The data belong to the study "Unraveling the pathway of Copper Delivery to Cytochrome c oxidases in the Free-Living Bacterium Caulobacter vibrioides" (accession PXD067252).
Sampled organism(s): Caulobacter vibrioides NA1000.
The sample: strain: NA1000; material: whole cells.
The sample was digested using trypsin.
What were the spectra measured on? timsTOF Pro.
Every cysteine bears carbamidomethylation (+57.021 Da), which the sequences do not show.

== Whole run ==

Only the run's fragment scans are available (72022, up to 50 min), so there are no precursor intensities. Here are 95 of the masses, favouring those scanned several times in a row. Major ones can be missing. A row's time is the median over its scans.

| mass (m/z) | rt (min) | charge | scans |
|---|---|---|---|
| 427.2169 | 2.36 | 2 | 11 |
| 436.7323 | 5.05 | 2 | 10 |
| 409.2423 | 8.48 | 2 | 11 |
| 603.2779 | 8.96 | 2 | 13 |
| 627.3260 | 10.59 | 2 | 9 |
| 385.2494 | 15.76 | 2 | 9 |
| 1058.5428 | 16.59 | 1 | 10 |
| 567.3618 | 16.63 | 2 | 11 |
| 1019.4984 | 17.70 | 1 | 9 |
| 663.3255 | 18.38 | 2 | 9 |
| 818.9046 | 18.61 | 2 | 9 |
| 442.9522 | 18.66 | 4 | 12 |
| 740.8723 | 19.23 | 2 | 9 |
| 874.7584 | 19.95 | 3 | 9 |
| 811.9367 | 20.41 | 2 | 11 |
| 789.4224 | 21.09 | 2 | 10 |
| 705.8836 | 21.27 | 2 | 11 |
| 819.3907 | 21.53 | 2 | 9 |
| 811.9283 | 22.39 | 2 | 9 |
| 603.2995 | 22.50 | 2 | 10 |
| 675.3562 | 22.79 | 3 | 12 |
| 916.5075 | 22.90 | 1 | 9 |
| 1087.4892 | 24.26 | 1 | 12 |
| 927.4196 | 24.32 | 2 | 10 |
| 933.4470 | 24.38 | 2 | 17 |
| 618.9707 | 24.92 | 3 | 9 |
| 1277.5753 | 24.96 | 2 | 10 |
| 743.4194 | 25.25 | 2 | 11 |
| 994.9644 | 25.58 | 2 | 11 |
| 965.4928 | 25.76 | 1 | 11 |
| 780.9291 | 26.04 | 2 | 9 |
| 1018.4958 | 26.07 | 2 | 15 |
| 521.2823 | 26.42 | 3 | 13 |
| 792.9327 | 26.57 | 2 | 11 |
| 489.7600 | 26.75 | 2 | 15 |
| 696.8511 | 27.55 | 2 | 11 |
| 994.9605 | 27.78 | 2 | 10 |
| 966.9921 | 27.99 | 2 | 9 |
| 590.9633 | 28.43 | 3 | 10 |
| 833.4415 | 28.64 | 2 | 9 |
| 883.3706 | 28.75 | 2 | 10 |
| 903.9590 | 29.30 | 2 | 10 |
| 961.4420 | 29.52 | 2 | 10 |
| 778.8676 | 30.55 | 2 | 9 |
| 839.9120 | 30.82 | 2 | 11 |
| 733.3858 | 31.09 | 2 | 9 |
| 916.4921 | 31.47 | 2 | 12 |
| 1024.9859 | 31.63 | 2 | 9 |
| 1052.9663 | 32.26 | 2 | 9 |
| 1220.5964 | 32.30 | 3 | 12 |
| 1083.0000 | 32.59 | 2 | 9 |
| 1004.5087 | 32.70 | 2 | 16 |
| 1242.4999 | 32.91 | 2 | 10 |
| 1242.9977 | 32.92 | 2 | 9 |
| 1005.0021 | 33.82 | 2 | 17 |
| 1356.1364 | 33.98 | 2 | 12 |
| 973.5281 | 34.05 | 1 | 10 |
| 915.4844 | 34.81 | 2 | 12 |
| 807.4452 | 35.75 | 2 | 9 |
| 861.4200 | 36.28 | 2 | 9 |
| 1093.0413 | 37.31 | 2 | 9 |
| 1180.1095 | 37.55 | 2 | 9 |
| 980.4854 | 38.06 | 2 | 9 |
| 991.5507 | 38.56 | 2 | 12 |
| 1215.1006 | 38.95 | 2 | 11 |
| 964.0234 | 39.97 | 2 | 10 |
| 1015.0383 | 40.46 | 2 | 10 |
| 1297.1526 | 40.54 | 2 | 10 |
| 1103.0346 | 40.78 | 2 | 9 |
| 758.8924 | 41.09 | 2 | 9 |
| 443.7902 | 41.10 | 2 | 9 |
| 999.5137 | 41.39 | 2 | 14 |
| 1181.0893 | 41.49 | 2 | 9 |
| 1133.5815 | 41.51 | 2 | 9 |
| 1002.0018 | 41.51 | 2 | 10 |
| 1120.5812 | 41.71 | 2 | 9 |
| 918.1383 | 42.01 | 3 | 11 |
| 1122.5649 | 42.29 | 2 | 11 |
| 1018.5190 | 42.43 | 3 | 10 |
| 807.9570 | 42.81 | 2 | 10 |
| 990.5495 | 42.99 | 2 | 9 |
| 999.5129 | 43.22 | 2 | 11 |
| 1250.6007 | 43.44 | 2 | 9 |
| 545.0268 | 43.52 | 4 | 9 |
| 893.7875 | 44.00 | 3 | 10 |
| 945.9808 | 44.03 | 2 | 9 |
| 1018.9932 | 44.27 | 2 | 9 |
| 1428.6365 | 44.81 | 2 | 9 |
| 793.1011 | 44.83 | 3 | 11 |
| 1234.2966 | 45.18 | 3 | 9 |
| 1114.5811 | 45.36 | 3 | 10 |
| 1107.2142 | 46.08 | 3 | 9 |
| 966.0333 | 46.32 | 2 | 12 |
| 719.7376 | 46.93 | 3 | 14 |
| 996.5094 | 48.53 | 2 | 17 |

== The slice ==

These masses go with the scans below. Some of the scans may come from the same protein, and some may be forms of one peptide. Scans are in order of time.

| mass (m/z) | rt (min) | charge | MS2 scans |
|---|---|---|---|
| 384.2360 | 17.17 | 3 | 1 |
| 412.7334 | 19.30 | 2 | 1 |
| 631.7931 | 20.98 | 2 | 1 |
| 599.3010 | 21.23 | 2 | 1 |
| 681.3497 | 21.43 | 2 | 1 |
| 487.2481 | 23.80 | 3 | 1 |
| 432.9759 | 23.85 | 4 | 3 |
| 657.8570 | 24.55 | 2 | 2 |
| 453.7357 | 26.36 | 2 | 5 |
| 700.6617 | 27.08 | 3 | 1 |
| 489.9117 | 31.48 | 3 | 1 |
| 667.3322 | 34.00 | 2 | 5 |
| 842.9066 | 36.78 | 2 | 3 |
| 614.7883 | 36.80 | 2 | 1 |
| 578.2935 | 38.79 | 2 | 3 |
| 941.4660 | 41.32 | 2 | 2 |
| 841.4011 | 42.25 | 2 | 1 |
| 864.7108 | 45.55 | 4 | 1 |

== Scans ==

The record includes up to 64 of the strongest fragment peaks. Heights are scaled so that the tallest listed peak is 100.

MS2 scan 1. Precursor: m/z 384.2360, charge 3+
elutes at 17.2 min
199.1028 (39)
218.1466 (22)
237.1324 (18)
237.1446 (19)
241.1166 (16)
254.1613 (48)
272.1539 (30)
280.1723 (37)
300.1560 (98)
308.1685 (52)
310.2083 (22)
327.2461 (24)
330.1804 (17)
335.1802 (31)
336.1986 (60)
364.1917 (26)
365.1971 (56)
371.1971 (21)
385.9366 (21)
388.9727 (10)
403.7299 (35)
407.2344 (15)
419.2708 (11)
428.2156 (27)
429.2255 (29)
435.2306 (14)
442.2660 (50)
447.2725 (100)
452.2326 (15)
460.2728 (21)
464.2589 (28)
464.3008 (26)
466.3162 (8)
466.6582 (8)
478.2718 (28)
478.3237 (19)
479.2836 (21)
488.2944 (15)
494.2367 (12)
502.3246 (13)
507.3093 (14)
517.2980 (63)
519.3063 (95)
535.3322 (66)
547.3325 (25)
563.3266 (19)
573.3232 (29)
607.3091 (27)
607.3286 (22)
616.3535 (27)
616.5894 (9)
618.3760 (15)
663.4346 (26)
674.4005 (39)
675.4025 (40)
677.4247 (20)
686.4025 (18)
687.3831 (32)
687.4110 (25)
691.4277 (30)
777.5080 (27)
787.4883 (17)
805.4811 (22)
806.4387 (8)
Peak annotations: 218.15 = y2, 460.27 = y4, 517.30 = y5, 687.41 = y7, 464.30 = b4, 535.33 = b5, 691.43 = b7, 442.27 = y4-H2O, 806.44 = y8-H2O, 403.73 = y8-H2O++, 310.21 = b3-NH3, 447.27 = b4-NH3, 674.40 = b7-NH3, 787.49 = b8-NH3, 663.43 = a7, 300.16 = int(GIE)
Possible peptides:
* KVVHAVGIEAK	95%
Source protein: Cell shape-determining protein MreB (mreB, A0A0H3C7V4)

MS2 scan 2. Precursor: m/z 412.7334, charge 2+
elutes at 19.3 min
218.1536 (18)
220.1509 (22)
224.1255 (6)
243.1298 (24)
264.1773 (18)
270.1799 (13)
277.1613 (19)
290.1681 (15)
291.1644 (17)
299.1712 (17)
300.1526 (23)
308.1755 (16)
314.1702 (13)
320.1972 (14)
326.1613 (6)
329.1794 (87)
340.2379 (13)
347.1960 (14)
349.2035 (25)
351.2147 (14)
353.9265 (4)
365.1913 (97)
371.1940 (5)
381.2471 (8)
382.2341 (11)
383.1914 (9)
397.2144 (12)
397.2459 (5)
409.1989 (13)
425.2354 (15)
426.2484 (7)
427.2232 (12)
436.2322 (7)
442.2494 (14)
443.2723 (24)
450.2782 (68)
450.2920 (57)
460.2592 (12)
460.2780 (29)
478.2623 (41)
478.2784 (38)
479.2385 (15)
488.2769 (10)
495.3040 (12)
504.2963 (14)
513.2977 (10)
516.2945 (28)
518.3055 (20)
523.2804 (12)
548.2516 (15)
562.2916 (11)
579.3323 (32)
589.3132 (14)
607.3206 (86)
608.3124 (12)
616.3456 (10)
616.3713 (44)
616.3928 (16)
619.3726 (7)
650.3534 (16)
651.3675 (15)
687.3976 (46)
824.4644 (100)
Relative to scan 1, this peptide measures about 326.23 Da lighter. Shared peaks include scan 1's y2, y4 and y7. Shifted by that mass: scan 1's b7 to 365.19 (b4 here).
Peak annotations: 218.15 = y2, 347.20 = y3, 460.28 = y4, 616.37 = y6, 687.40 = y7, 308.18 = b3, 365.19 = b4, 478.28 = b5, 607.32 = b6, 329.18 = y3-H2O, 460.26 = b5-H2O, 589.31 = b6-H2O, 824.46 = precursor, 270.18 = int(VGI), 314.17 = int(IEA), 371.19 = int(GIEA)
Possible peptides:
* HAVGIEAK	98%
Source protein: Cell shape-determining protein MreB (mreB, A0A0H3C7V4)

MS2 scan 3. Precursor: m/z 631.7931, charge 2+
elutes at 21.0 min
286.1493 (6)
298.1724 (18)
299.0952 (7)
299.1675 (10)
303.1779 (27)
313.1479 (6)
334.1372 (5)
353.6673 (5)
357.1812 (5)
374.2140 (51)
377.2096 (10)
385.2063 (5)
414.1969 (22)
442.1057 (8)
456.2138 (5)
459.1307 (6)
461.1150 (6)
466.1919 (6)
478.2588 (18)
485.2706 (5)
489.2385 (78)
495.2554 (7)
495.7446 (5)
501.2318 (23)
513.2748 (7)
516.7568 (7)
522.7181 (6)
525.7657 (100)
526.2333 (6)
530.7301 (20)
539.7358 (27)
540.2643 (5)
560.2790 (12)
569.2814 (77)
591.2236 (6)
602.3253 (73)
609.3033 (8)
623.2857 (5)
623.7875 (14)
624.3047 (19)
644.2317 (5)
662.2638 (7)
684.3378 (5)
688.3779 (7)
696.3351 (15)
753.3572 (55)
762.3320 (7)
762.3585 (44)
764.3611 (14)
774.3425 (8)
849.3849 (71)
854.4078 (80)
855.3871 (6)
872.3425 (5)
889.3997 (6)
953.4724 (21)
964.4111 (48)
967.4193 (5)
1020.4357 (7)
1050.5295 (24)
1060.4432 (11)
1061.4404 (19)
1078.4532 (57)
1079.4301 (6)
Peak annotations: 303.18 = y3, 374.21 = y4, 489.24 = y5, 602.33 = y6, 762.36 = y7, 849.38 = y8, 964.41 = y9, 1078.45 = y10, 539.74 = y10++, 299.17 = b3, 414.20 = b4, 501.23 = b5, 774.34 = b7, 286.15 = y3-NH3, 357.18 = y4-NH3, 1060.44 = y10-H2O, 1061.44 = y10-NH3, 530.73 = y10-H2O++, 644.23 = b6-NH3, 872.34 = b8-NH3, 623.29 = precursor-NH3++
Possible peptides:
* AINDSCLN(deam)AGAR	99%
Source protein: Cell shape-determining protein MreB (mreB, A0A0H3C7V4)

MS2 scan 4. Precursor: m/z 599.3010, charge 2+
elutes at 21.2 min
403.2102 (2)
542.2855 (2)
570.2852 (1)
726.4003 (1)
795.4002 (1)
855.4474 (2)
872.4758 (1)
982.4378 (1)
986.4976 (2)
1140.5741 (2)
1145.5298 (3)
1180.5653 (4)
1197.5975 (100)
Peak annotations: 403.21 = y3, 872.48 = y7, 1140.57 = y9, 795.40 = b7, 542.29 = y4-NH3, 726.40 = y6-NH3, 855.45 = y7-NH3, 986.50 = y8-NH3, 1197.60 = precursor
Possible peptides:
* GHMEAIRPMR	90%
Source protein: Cell shape-determining protein MreB (mreB, A0A0H3C7V4)

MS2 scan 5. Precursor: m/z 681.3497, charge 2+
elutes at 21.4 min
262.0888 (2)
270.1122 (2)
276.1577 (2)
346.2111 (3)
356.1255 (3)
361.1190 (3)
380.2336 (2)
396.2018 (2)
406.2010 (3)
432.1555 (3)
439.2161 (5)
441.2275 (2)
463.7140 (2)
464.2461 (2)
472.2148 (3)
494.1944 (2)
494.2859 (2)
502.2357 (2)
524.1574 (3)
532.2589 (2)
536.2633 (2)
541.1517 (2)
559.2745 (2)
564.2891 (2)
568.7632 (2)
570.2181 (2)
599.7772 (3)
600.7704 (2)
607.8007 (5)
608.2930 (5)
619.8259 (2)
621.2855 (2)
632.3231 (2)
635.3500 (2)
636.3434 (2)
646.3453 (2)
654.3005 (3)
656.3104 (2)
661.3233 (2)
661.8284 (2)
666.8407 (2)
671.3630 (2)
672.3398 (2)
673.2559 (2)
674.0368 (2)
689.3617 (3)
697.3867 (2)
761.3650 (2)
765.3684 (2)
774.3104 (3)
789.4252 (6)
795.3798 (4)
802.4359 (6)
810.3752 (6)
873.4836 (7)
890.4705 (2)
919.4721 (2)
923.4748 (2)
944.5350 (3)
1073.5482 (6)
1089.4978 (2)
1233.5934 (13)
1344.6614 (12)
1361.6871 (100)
Peak annotations: 276.16 = y2, 439.22 = y3, 689.36 = y5, 802.44 = y6, 873.48 = y7, 944.54 = y8, 1073.55 = y9, 1233.59 = y10, 923.47 = b8, 608.29 = b10++, 671.36 = y5-H2O, 464.25 = y8-NH3++, 656.31 = b6-NH3, 599.78 = b10-NH3++, 672.34 = precursor-H2O++, 1361.69 = precursor, 361.12 = int(CEA), 432.16 = int(CEAA)
Possible peptides:
* KCEAAIHLYEK	99%
Source protein: MarR-family HTH transcriptional regulator / N-acyltransferase (CCNA_03989, A0A0H3J4B5)

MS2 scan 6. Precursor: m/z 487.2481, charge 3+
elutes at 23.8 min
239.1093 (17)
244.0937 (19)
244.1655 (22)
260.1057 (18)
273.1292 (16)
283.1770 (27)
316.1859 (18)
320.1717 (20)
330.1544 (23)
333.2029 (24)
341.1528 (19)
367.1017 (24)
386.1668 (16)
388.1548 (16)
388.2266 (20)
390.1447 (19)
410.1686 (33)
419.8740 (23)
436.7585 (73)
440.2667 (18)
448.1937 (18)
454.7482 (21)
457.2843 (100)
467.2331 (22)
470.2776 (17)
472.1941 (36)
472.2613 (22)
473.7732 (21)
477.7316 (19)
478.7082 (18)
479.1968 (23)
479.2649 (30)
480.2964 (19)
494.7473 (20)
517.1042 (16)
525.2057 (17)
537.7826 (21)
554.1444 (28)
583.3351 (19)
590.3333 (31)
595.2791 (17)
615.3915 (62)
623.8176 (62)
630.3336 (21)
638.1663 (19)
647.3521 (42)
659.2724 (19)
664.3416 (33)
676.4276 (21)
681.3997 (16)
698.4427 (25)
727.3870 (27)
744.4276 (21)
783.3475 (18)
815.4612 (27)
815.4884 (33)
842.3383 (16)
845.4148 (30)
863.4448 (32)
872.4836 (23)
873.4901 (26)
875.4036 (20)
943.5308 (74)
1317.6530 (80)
Peak annotations: 615.39 = y5, 744.43 = y6, 815.46 = y7, 872.48 = y8, 436.76 = y8++, 943.53 = y9, 472.26 = y9++, 537.78 = y10++, 623.82 = y12++, 1317.65 = y13, 386.17 = b5, 244.09 = int(AGD), 260.11 = int(MAG)
Possible peptides:
* AAAGDMAGAEQALRK	99%
Source protein: Cytochrome c-type biogenesis protein ccmI (CCNA_02850, A0A0H3CBP2)

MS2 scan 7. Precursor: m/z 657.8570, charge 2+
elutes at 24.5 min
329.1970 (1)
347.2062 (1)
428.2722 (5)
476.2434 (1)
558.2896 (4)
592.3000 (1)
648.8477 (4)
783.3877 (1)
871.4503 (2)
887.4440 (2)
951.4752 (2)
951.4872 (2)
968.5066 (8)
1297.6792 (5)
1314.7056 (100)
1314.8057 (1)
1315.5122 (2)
Peak annotations: 428.27 = y3, 871.45 = y7, 968.51 = y8, 558.29 = y9++, 347.21 = b3, 887.44 = b8, 783.39 = y6-NH3, 951.48 = y8-NH3, 476.24 = y8-NH3++, 329.20 = b3-H2O, 648.85 = precursor-H2O++, 1314.71 = precursor
Possible peptides:
* KAFPAWADRPR	90%
Source protein: N-succinylglutamate 5-semialdehyde dehydrogenase 2 (astD2, Q9A7W2)

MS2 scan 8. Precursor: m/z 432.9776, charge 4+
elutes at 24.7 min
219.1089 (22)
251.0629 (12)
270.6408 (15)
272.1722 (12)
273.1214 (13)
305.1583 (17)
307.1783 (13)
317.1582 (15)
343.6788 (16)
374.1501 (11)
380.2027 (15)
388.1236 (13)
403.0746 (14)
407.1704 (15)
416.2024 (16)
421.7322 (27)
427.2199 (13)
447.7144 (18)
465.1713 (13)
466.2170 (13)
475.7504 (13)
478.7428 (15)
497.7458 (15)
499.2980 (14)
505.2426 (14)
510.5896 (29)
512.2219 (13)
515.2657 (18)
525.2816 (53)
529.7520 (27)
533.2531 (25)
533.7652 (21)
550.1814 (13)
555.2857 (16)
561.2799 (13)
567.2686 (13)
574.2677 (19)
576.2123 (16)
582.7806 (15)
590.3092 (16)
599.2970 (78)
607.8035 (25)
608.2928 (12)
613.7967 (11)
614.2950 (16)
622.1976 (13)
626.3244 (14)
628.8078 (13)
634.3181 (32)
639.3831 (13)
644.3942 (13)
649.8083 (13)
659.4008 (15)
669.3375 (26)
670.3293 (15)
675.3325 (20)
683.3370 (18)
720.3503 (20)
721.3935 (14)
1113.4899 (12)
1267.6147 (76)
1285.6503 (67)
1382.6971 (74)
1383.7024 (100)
Peak annotations: 343.68 = y5++, 421.73 = y6++, 607.80 = y9++, 1285.65 = y10, 1382.70 = y11, 510.59 = y12+++, 669.34 = y5-NH3, 599.30 = y9-NH3++, 1267.61 = y10-H2O, 634.32 = y10-H2O++, 683.34 = y11-NH3++, 1383.70 = y11 M+1
Possible peptides:
* KAFPAWADRPREER	90%
Source protein: N-succinylglutamate 5-semialdehyde dehydrogenase 2 (astD2, Q9A7W2)

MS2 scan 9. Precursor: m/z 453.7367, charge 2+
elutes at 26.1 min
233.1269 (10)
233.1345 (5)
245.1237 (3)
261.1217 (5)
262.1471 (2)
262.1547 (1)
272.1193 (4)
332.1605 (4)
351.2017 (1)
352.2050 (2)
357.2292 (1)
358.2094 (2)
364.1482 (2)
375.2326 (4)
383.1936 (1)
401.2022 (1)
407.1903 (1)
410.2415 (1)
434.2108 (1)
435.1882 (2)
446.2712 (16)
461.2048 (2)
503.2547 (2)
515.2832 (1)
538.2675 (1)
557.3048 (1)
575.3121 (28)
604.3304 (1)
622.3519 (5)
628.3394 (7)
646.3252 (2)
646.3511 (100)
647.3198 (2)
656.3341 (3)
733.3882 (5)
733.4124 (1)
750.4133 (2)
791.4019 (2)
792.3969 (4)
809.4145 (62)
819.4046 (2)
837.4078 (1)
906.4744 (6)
Peak annotations: 262.15 = y2, 375.23 = y3, 446.27 = y4, 575.31 = y5, 646.35 = y6, 809.41 = y7, 261.12 = b2, 332.16 = b3, 461.20 = b4, 245.12 = y2-NH3, 357.23 = y3-H2O, 358.21 = y3-NH3, 557.30 = y5-H2O, 628.34 = y6-H2O, 791.40 = y7-H2O, 792.40 = y7-NH3, 233.13 = a2, 364.15 = int(YAE), 401.20 = int(EALS), 435.19 = int(YAEA)
Possible peptides:
* PYAEALSR	99%
Source protein: N-succinylglutamate 5-semialdehyde dehydrogenase 2 (astD2, Q9A7W2)

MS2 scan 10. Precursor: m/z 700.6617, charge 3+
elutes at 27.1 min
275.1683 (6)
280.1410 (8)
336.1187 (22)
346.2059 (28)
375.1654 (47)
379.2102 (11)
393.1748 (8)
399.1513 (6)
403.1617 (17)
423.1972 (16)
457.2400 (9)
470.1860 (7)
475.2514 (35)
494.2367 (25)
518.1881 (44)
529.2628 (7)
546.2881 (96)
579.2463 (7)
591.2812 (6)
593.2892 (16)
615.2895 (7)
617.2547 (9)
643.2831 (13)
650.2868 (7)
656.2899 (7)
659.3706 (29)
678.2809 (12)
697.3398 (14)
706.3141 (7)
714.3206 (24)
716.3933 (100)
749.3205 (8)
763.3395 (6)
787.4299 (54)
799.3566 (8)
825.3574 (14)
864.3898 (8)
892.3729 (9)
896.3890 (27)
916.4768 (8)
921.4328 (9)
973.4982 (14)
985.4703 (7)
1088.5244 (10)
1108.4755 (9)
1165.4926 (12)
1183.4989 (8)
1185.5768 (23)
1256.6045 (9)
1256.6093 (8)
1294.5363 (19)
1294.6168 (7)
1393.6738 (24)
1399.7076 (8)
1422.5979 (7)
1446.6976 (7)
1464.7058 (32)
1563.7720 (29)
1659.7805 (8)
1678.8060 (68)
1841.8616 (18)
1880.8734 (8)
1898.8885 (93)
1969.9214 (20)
Peak annotations: none made
Possible peptides: no reliable match
Some peaks fit a peptide that may have been co-isolated: EAGYDVAHAPDGEAGLAEAQK (3+, m/z 700.33): 346.21 = y3, 475.25 = y4, 546.29 = y5, 659.37 = y6, 716.39 = y7, 787.43 = y8, 916.48 = y9, 973.50 = y10, 1088.52 = y11, 1183.50 = b12, 1185.58 = y12, 1256.61 = y13, 1393.67 = y14, 1464.71 = y15, 1563.77 = y16, 1678.81 = y17, 1841.86 = y18, 1898.89 = y19, 1969.92 = y20

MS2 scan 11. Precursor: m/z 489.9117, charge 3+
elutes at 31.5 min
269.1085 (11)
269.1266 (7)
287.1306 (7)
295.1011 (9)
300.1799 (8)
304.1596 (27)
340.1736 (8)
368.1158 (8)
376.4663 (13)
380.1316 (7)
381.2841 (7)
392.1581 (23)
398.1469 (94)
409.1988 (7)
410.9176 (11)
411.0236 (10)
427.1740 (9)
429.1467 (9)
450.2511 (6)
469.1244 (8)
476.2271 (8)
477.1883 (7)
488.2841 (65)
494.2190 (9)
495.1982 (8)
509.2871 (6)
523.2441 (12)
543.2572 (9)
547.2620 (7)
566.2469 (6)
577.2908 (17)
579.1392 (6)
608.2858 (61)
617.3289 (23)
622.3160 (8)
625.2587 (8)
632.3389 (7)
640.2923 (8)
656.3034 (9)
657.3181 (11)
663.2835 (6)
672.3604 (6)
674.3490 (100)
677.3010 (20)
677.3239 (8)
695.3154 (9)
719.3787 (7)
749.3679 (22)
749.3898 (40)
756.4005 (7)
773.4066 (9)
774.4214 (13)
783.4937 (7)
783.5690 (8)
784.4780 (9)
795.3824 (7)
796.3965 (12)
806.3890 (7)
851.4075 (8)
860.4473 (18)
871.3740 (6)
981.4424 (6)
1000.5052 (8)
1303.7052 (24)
Peak annotations: 304.16 = y2, 488.28 = y4, 617.33 = y5, 674.35 = y6, 773.41 = y7, 860.45 = y8, 269.11 = b2, 398.15 = b3, 495.20 = b4, 608.29 = b5, 695.32 = b6, 851.41 = b8, 547.26 = b10++, 287.13 = y2-NH3, 657.32 = y6-NH3, 756.40 = y7-NH3, 380.13 = b3-H2O, 477.19 = b4-H2O, 677.30 = b6-H2O
Possible peptides:
* MHEPISVGELAER	99%
Source protein: MarR-family HTH transcriptional regulator / N-acyltransferase (CCNA_03989, A0A0H3J4B5)

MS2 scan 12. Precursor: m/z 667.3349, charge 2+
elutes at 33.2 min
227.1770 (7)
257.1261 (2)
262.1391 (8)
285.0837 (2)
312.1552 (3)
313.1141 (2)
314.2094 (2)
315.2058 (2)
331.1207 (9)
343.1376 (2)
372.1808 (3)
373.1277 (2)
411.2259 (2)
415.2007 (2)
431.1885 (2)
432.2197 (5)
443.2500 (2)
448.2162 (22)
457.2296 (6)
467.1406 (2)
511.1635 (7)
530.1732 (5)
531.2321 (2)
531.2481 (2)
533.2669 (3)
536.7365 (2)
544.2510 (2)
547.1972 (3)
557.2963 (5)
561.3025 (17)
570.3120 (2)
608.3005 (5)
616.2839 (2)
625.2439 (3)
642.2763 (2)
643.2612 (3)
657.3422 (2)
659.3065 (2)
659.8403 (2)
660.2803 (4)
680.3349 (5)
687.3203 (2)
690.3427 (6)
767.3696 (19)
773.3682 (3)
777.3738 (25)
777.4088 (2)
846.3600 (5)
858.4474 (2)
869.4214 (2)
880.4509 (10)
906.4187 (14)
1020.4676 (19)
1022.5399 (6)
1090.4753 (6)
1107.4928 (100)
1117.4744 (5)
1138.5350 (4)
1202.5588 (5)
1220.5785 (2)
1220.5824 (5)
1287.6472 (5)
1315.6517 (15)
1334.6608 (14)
Peak annotations: 262.14 = y2, 448.22 = y3, 561.30 = y4, 690.34 = y5, 777.37 = y6, 906.42 = y7, 1020.47 = y8, 1107.49 = y9, 1220.58 = y10, 227.18 = b2, 314.21 = b3, 557.30 = b5, 773.37 = b7, 431.19 = y3-NH3, 1090.48 = y9-NH3, 1202.56 = y10-H2O, 411.23 = b4-NH3, 869.42 = b8-NH3
Possible peptides:
* LISNESELWDK	99%
Source protein: N-succinylglutamate 5-semialdehyde dehydrogenase 2 (astD2, Q9A7W2)

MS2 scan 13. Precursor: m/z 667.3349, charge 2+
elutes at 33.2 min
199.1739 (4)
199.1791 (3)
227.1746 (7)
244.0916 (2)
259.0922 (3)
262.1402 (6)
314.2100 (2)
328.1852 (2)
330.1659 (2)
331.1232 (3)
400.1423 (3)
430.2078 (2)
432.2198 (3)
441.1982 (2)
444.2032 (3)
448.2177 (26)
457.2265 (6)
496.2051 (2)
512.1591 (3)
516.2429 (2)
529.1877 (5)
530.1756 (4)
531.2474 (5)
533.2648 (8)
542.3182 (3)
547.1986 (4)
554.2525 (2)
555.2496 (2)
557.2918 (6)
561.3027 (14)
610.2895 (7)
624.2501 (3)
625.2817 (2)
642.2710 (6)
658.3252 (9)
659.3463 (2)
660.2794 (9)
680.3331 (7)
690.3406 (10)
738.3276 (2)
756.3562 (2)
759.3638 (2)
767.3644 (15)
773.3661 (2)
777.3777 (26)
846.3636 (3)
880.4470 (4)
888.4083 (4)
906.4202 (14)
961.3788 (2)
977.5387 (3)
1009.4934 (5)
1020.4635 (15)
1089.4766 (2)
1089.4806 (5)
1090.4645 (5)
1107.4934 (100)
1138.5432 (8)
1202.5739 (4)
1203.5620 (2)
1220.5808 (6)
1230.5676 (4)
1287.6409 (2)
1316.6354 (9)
The same precursor as scan 12 and at about the same time. Recurring here: that scan's y3, y4, y5, y6, y7, y8, y9 and y10.
Peak annotations: 262.14 = y2, 448.22 = y3, 561.30 = y4, 690.34 = y5, 777.38 = y6, 906.42 = y7, 1020.46 = y8, 1107.49 = y9, 554.25 = y9++, 1220.58 = y10, 227.17 = b2, 314.21 = b3, 557.29 = b5, 773.37 = b7, 430.21 = y3-H2O, 759.36 = y6-H2O, 888.41 = y7-H2O, 1089.48 = y9-H2O, 1090.46 = y9-NH3, 1202.57 = y10-H2O, 1203.56 = y10-NH3, 199.18 = a2, 658.33 = precursor-H2O++, 244.09 = int(NE), 330.17 = int(SEL), 331.12 = int(SNE), 516.24 = int(SELW)
Possible peptides:
* LISNESELWDK	99%
Source protein: N-succinylglutamate 5-semialdehyde dehydrogenase 2 (astD2, Q9A7W2)

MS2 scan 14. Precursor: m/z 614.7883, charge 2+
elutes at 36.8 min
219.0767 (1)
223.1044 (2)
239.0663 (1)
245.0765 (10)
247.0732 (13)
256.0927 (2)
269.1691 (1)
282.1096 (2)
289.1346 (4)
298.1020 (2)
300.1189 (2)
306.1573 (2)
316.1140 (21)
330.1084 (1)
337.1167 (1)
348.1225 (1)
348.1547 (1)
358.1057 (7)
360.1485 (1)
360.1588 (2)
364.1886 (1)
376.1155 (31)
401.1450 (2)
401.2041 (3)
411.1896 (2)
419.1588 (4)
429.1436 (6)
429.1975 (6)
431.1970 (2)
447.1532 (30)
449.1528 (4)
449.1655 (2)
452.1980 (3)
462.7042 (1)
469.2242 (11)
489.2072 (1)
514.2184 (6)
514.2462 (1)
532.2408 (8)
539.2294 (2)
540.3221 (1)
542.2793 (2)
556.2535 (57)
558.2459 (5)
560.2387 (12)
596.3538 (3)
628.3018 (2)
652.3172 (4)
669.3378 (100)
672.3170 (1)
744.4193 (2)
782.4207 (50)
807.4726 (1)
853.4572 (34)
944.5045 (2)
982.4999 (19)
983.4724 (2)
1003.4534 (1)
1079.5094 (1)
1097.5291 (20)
Peak annotations: 306.16 = y2, 469.22 = y3, 556.25 = y4, 669.34 = y5, 782.42 = y6, 853.46 = y7, 982.50 = y8, 1097.53 = y9, 247.07 = b2, 376.12 = b3, 447.15 = b4, 560.24 = b5, 289.13 = y2-NH3, 452.20 = y3-NH3, 539.23 = y4-NH3, 652.32 = y5-NH3, 1079.51 = y9-H2O, 358.11 = b3-H2O, 429.14 = b4-H2O, 219.08 = a2, 348.12 = a3, 419.16 = a4, 532.24 = a5, 245.08 = int(DE), 298.10 = int(DEA-H2O), 316.11 = int(DEA), 364.19 = int(ISY), 429.20 = int(DEAI)
Possible peptides:
* MDEAIISYMR	99%
Source protein: Cell shape-determining protein MreB (mreB, A0A0H3C7V4)

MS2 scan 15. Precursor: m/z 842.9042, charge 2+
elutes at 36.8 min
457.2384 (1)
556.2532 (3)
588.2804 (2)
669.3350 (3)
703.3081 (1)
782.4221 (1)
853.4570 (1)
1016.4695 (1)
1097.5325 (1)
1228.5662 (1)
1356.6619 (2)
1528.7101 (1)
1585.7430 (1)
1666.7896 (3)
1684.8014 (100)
Compared with scan 14, this peptide measures about 456.23 Da heavier. The peaks in common include scan 14's y4, y5, y6, y7 and y9. Moved by the same mass: that scan's b2 to 703.31 (b7 here), b5 to 1016.47 (b10 here).
Peak annotations: 556.25 = y4, 669.34 = y5, 782.42 = y6, 853.46 = y7, 1097.53 = y9, 1228.57 = y10, 1356.66 = y11, 1528.71 = y13, 1585.74 = y14, 457.24 = b5, 588.28 = b6, 703.31 = b7, 1016.47 = b10, 1684.80 = precursor
Possible peptides:
* VGGDKMDEAIISYMR	99%
Source protein: Cell shape-determining protein MreB (mreB, A0A0H3C7V4)

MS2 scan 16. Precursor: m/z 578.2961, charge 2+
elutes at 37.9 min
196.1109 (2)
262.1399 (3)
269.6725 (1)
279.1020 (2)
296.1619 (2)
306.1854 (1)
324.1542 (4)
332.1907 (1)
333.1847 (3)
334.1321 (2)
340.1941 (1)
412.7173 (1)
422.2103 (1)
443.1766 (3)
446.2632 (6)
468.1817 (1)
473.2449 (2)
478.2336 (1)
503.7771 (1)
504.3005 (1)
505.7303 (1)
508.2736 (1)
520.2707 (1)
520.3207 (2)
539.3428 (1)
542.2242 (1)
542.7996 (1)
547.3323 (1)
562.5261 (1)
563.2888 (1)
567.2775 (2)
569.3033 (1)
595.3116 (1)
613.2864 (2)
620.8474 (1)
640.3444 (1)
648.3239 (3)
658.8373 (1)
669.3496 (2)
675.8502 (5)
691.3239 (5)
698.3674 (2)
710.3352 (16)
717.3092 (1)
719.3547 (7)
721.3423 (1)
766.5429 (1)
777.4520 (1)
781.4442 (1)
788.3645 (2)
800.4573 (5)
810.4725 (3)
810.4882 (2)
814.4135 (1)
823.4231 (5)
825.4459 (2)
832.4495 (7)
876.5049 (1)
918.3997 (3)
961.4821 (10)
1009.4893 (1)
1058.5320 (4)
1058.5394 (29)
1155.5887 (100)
Peak annotations: 262.14 = y2, 446.26 = y4, 648.32 = y6, 719.35 = y7, 832.45 = y8, 961.48 = y9, 1058.54 = y10, 324.15 = b3, 508.27 = b5, 595.31 = b6, 710.34 = b7, 823.42 = b8, 1009.49 = b10, 296.16 = a3, 569.30 = precursor-H2O++, 1155.59 = precursor, 613.29 = int(PELASD)
Possible peptides:
* PPELASDIADK	99%
Source protein: Cell shape-determining protein MreB (mreB, A0A0H3C7V4)

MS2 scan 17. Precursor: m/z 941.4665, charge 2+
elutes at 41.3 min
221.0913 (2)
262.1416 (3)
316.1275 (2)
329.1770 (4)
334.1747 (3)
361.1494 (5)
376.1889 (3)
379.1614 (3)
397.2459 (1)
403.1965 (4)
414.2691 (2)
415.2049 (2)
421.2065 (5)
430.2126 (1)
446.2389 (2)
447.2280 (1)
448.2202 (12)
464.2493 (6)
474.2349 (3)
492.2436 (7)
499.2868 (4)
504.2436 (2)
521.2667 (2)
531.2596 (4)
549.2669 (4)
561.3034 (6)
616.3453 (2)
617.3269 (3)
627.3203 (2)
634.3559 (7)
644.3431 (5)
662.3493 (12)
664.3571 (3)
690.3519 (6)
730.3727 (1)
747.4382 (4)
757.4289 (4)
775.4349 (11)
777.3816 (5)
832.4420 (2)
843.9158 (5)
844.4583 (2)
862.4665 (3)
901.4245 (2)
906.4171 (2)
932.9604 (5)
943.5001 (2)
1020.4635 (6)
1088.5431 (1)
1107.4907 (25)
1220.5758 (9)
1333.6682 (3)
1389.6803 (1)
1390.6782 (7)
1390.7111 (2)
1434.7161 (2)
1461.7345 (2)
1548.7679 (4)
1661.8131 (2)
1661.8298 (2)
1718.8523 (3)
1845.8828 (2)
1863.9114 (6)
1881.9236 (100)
Compared with scan 12, this peptide measures about 548.26 Da heavier. The peaks in common include scan 12's y3, y4, y5, y6, y7, y8, y9 and y10. Moved by the same mass: that scan's b2 to 775.43 (b8 here), b3 to 862.47 (b9 here).
Peak annotations: 262.14 = y2, 448.22 = y3, 561.30 = y4, 690.35 = y5, 777.38 = y6, 906.42 = y7, 1020.46 = y8, 1107.49 = y9, 1220.58 = y10, 1333.67 = y11, 1390.68 = y12, 1461.73 = y13, 1548.77 = y14, 1661.83 = y15, 1718.85 = y16, 221.09 = b2, 334.17 = b3, 421.21 = b4, 492.24 = b5, 549.27 = b6, 662.35 = b7, 775.43 = b8, 862.47 = b9, 1434.72 = b14, 430.21 = y3-H2O, 403.20 = b4-H2O, 474.23 = b5-H2O, 531.26 = b6-H2O, 644.34 = b7-H2O, 757.43 = b8-H2O, 844.46 = b9-H2O, 1088.54 = b11-NH3, 464.25 = a5, 634.36 = a7, 747.44 = a8, 932.96 = precursor-NH3++, 1881.92 = precursor
Possible peptides:
* YGLSAGLISNESELWDK	99%
Source protein: N-succinylglutamate 5-semialdehyde dehydrogenase 2 (astD2, Q9A7W2)

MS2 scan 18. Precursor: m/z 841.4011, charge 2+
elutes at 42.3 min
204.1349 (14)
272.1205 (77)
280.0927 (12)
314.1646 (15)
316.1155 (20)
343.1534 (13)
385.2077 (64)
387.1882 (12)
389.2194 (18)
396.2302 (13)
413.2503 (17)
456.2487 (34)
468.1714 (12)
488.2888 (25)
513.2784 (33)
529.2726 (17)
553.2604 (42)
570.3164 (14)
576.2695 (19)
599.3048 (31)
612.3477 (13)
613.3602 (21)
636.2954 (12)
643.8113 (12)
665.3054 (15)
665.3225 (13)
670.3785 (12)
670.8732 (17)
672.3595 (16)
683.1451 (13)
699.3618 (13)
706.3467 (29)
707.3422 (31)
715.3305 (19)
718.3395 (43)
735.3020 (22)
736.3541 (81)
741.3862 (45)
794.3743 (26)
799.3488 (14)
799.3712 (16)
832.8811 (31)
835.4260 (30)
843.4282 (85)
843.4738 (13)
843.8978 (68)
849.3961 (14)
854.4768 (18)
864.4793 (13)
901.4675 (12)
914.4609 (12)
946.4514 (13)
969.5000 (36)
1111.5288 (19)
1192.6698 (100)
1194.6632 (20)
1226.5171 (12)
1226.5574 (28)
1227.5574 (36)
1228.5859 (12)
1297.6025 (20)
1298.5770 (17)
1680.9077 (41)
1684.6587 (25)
Peak annotations: 665.32 = y5, 736.35 = y6, 835.43 = y7, 1111.53 = y9, 1226.56 = y10, 1297.60 = y11, 272.12 = b3, 385.21 = b4, 456.25 = b5, 718.34 = b7, 946.45 = b9, 389.22 = y3-H2O, 672.36 = y6-CH4SO, 553.26 = b6-H2O, 832.88 = precursor-NH3++, 1227.56 = y10 M+1
Possible peptides:
* DGVIADFEVAEEM(ox)IK	99%
Source protein: Cell shape-determining protein MreB (mreB, A0A0H3C7V4)

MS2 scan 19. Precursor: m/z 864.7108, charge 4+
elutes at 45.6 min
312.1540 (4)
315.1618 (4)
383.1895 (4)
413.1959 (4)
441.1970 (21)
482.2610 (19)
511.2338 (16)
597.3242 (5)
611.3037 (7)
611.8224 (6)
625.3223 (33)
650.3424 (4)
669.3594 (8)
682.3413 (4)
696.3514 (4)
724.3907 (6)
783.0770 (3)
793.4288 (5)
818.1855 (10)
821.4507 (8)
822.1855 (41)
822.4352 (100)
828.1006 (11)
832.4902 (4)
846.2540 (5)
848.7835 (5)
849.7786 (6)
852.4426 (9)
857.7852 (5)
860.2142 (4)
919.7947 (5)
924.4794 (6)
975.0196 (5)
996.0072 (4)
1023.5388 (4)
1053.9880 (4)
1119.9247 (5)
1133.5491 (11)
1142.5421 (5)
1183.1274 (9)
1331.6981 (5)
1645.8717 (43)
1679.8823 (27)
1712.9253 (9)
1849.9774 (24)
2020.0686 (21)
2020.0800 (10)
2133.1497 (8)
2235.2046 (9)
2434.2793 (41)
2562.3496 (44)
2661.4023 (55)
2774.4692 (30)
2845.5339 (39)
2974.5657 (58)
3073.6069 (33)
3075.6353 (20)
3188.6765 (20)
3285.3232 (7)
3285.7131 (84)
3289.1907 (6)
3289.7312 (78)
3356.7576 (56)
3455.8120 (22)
Peak annotations: 1331.70 = y12, 821.45 = y15++, 1712.93 = y16, 1849.98 = y17, 975.02 = y18++, 650.34 = y18+++, 2020.07 = y19, 2133.15 = y20, 2434.28 = y23, 2562.35 = y24, 2661.40 = y25, 2774.47 = y26, 2845.53 = y27, 2974.57 = y28, 3073.61 = y29, 3188.68 = y30, 3285.71 = y31, 822.19 = y31++++, 3356.76 = y32, 383.19 = b4, 482.26 = b5, 611.30 = b6, 682.34 = b7, 919.79 = b26+++, 860.21 = precursor-H2O++++, 3455.81 = precursor, 312.15 = int(PDV), 441.20 = int(PDVE), 625.32 = int(PDVEAL), 822.44 = y31++++ M+1
Possible peptides:
* VAPDVEALVQAETIAVHAGPRPYEDQAVLGAIR	99%
Source protein: DeoR-family transcriptional regulator (CCNA_01151, A0A0H3C5Q6)

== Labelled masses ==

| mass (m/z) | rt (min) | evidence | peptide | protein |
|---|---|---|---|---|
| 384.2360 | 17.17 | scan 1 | KVVHAVGIEAK | mreB |
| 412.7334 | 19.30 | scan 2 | HAVGIEAK | mreB |
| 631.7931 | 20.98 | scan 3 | AINDSCLN(deam)AGAR | mreB |
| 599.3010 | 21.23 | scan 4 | GHMEAIRPMR | mreB |
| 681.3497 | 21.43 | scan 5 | KCEAAIHLYEK | MarR-family HTH transcriptional regulator / N-acyltransferase (A0A0H3J4B5) |
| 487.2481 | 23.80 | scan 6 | AAAGDMAGAEQALRK | Cytochrome c-type biogenesis protein ccmI (A0A0H3CBP2) |
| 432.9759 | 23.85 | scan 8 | KAFPAWADRPREER | astD2 |
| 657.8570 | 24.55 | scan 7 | KAFPAWADRPR | astD2 |
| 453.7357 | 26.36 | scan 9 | PYAEALSR | astD2 |
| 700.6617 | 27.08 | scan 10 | unlabelled | - |
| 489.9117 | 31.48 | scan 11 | MHEPISVGELAER | MarR-family HTH transcriptional regulator / N-acyltransferase (A0A0H3J4B5) |
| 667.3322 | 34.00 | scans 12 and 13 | LISNESELWDK | astD2 |
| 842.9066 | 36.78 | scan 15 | VGGDKMDEAIISYMR | mreB |
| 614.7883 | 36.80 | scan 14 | MDEAIISYMR | mreB |
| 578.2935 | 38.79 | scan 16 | PPELASDIADK | mreB |
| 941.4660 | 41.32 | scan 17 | YGLSAGLISNESELWDK | astD2 |
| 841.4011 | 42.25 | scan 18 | DGVIADFEVAEEM(ox)IK | mreB |
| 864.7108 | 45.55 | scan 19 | VAPDVEALVQAETIAVHAGPRPYEDQAVLGAIR | DeoR-family transcriptional regulator (A0A0H3C5Q6) |

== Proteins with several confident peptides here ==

- Scans 1, 2, 3, 4, 14, 15, 16 and 18: 8 peptides of Cell shape-determining protein MreB (mreB, A0A0H3C7V4). These scans cover residues 48-58, 66-90, 122-133, 186-200 and 278-288 of its 347 residues.
- Scans 5 and 11: 2 peptides of MarR-family HTH transcriptional regulator / N-acyltransferase (CCNA_03989, A0A0H3J4B5). These scans cover residues 53-65 and 280-290 of its 319 residues.
- Scans 7, 8, 9, 12, 13 and 17: 5 peptides of N-succinylglutamate 5-semialdehyde dehydrogenase 2 (astD2, Q9A7W2). These scans cover residues 50-63, 80-87 and 400-416 of its 485 residues.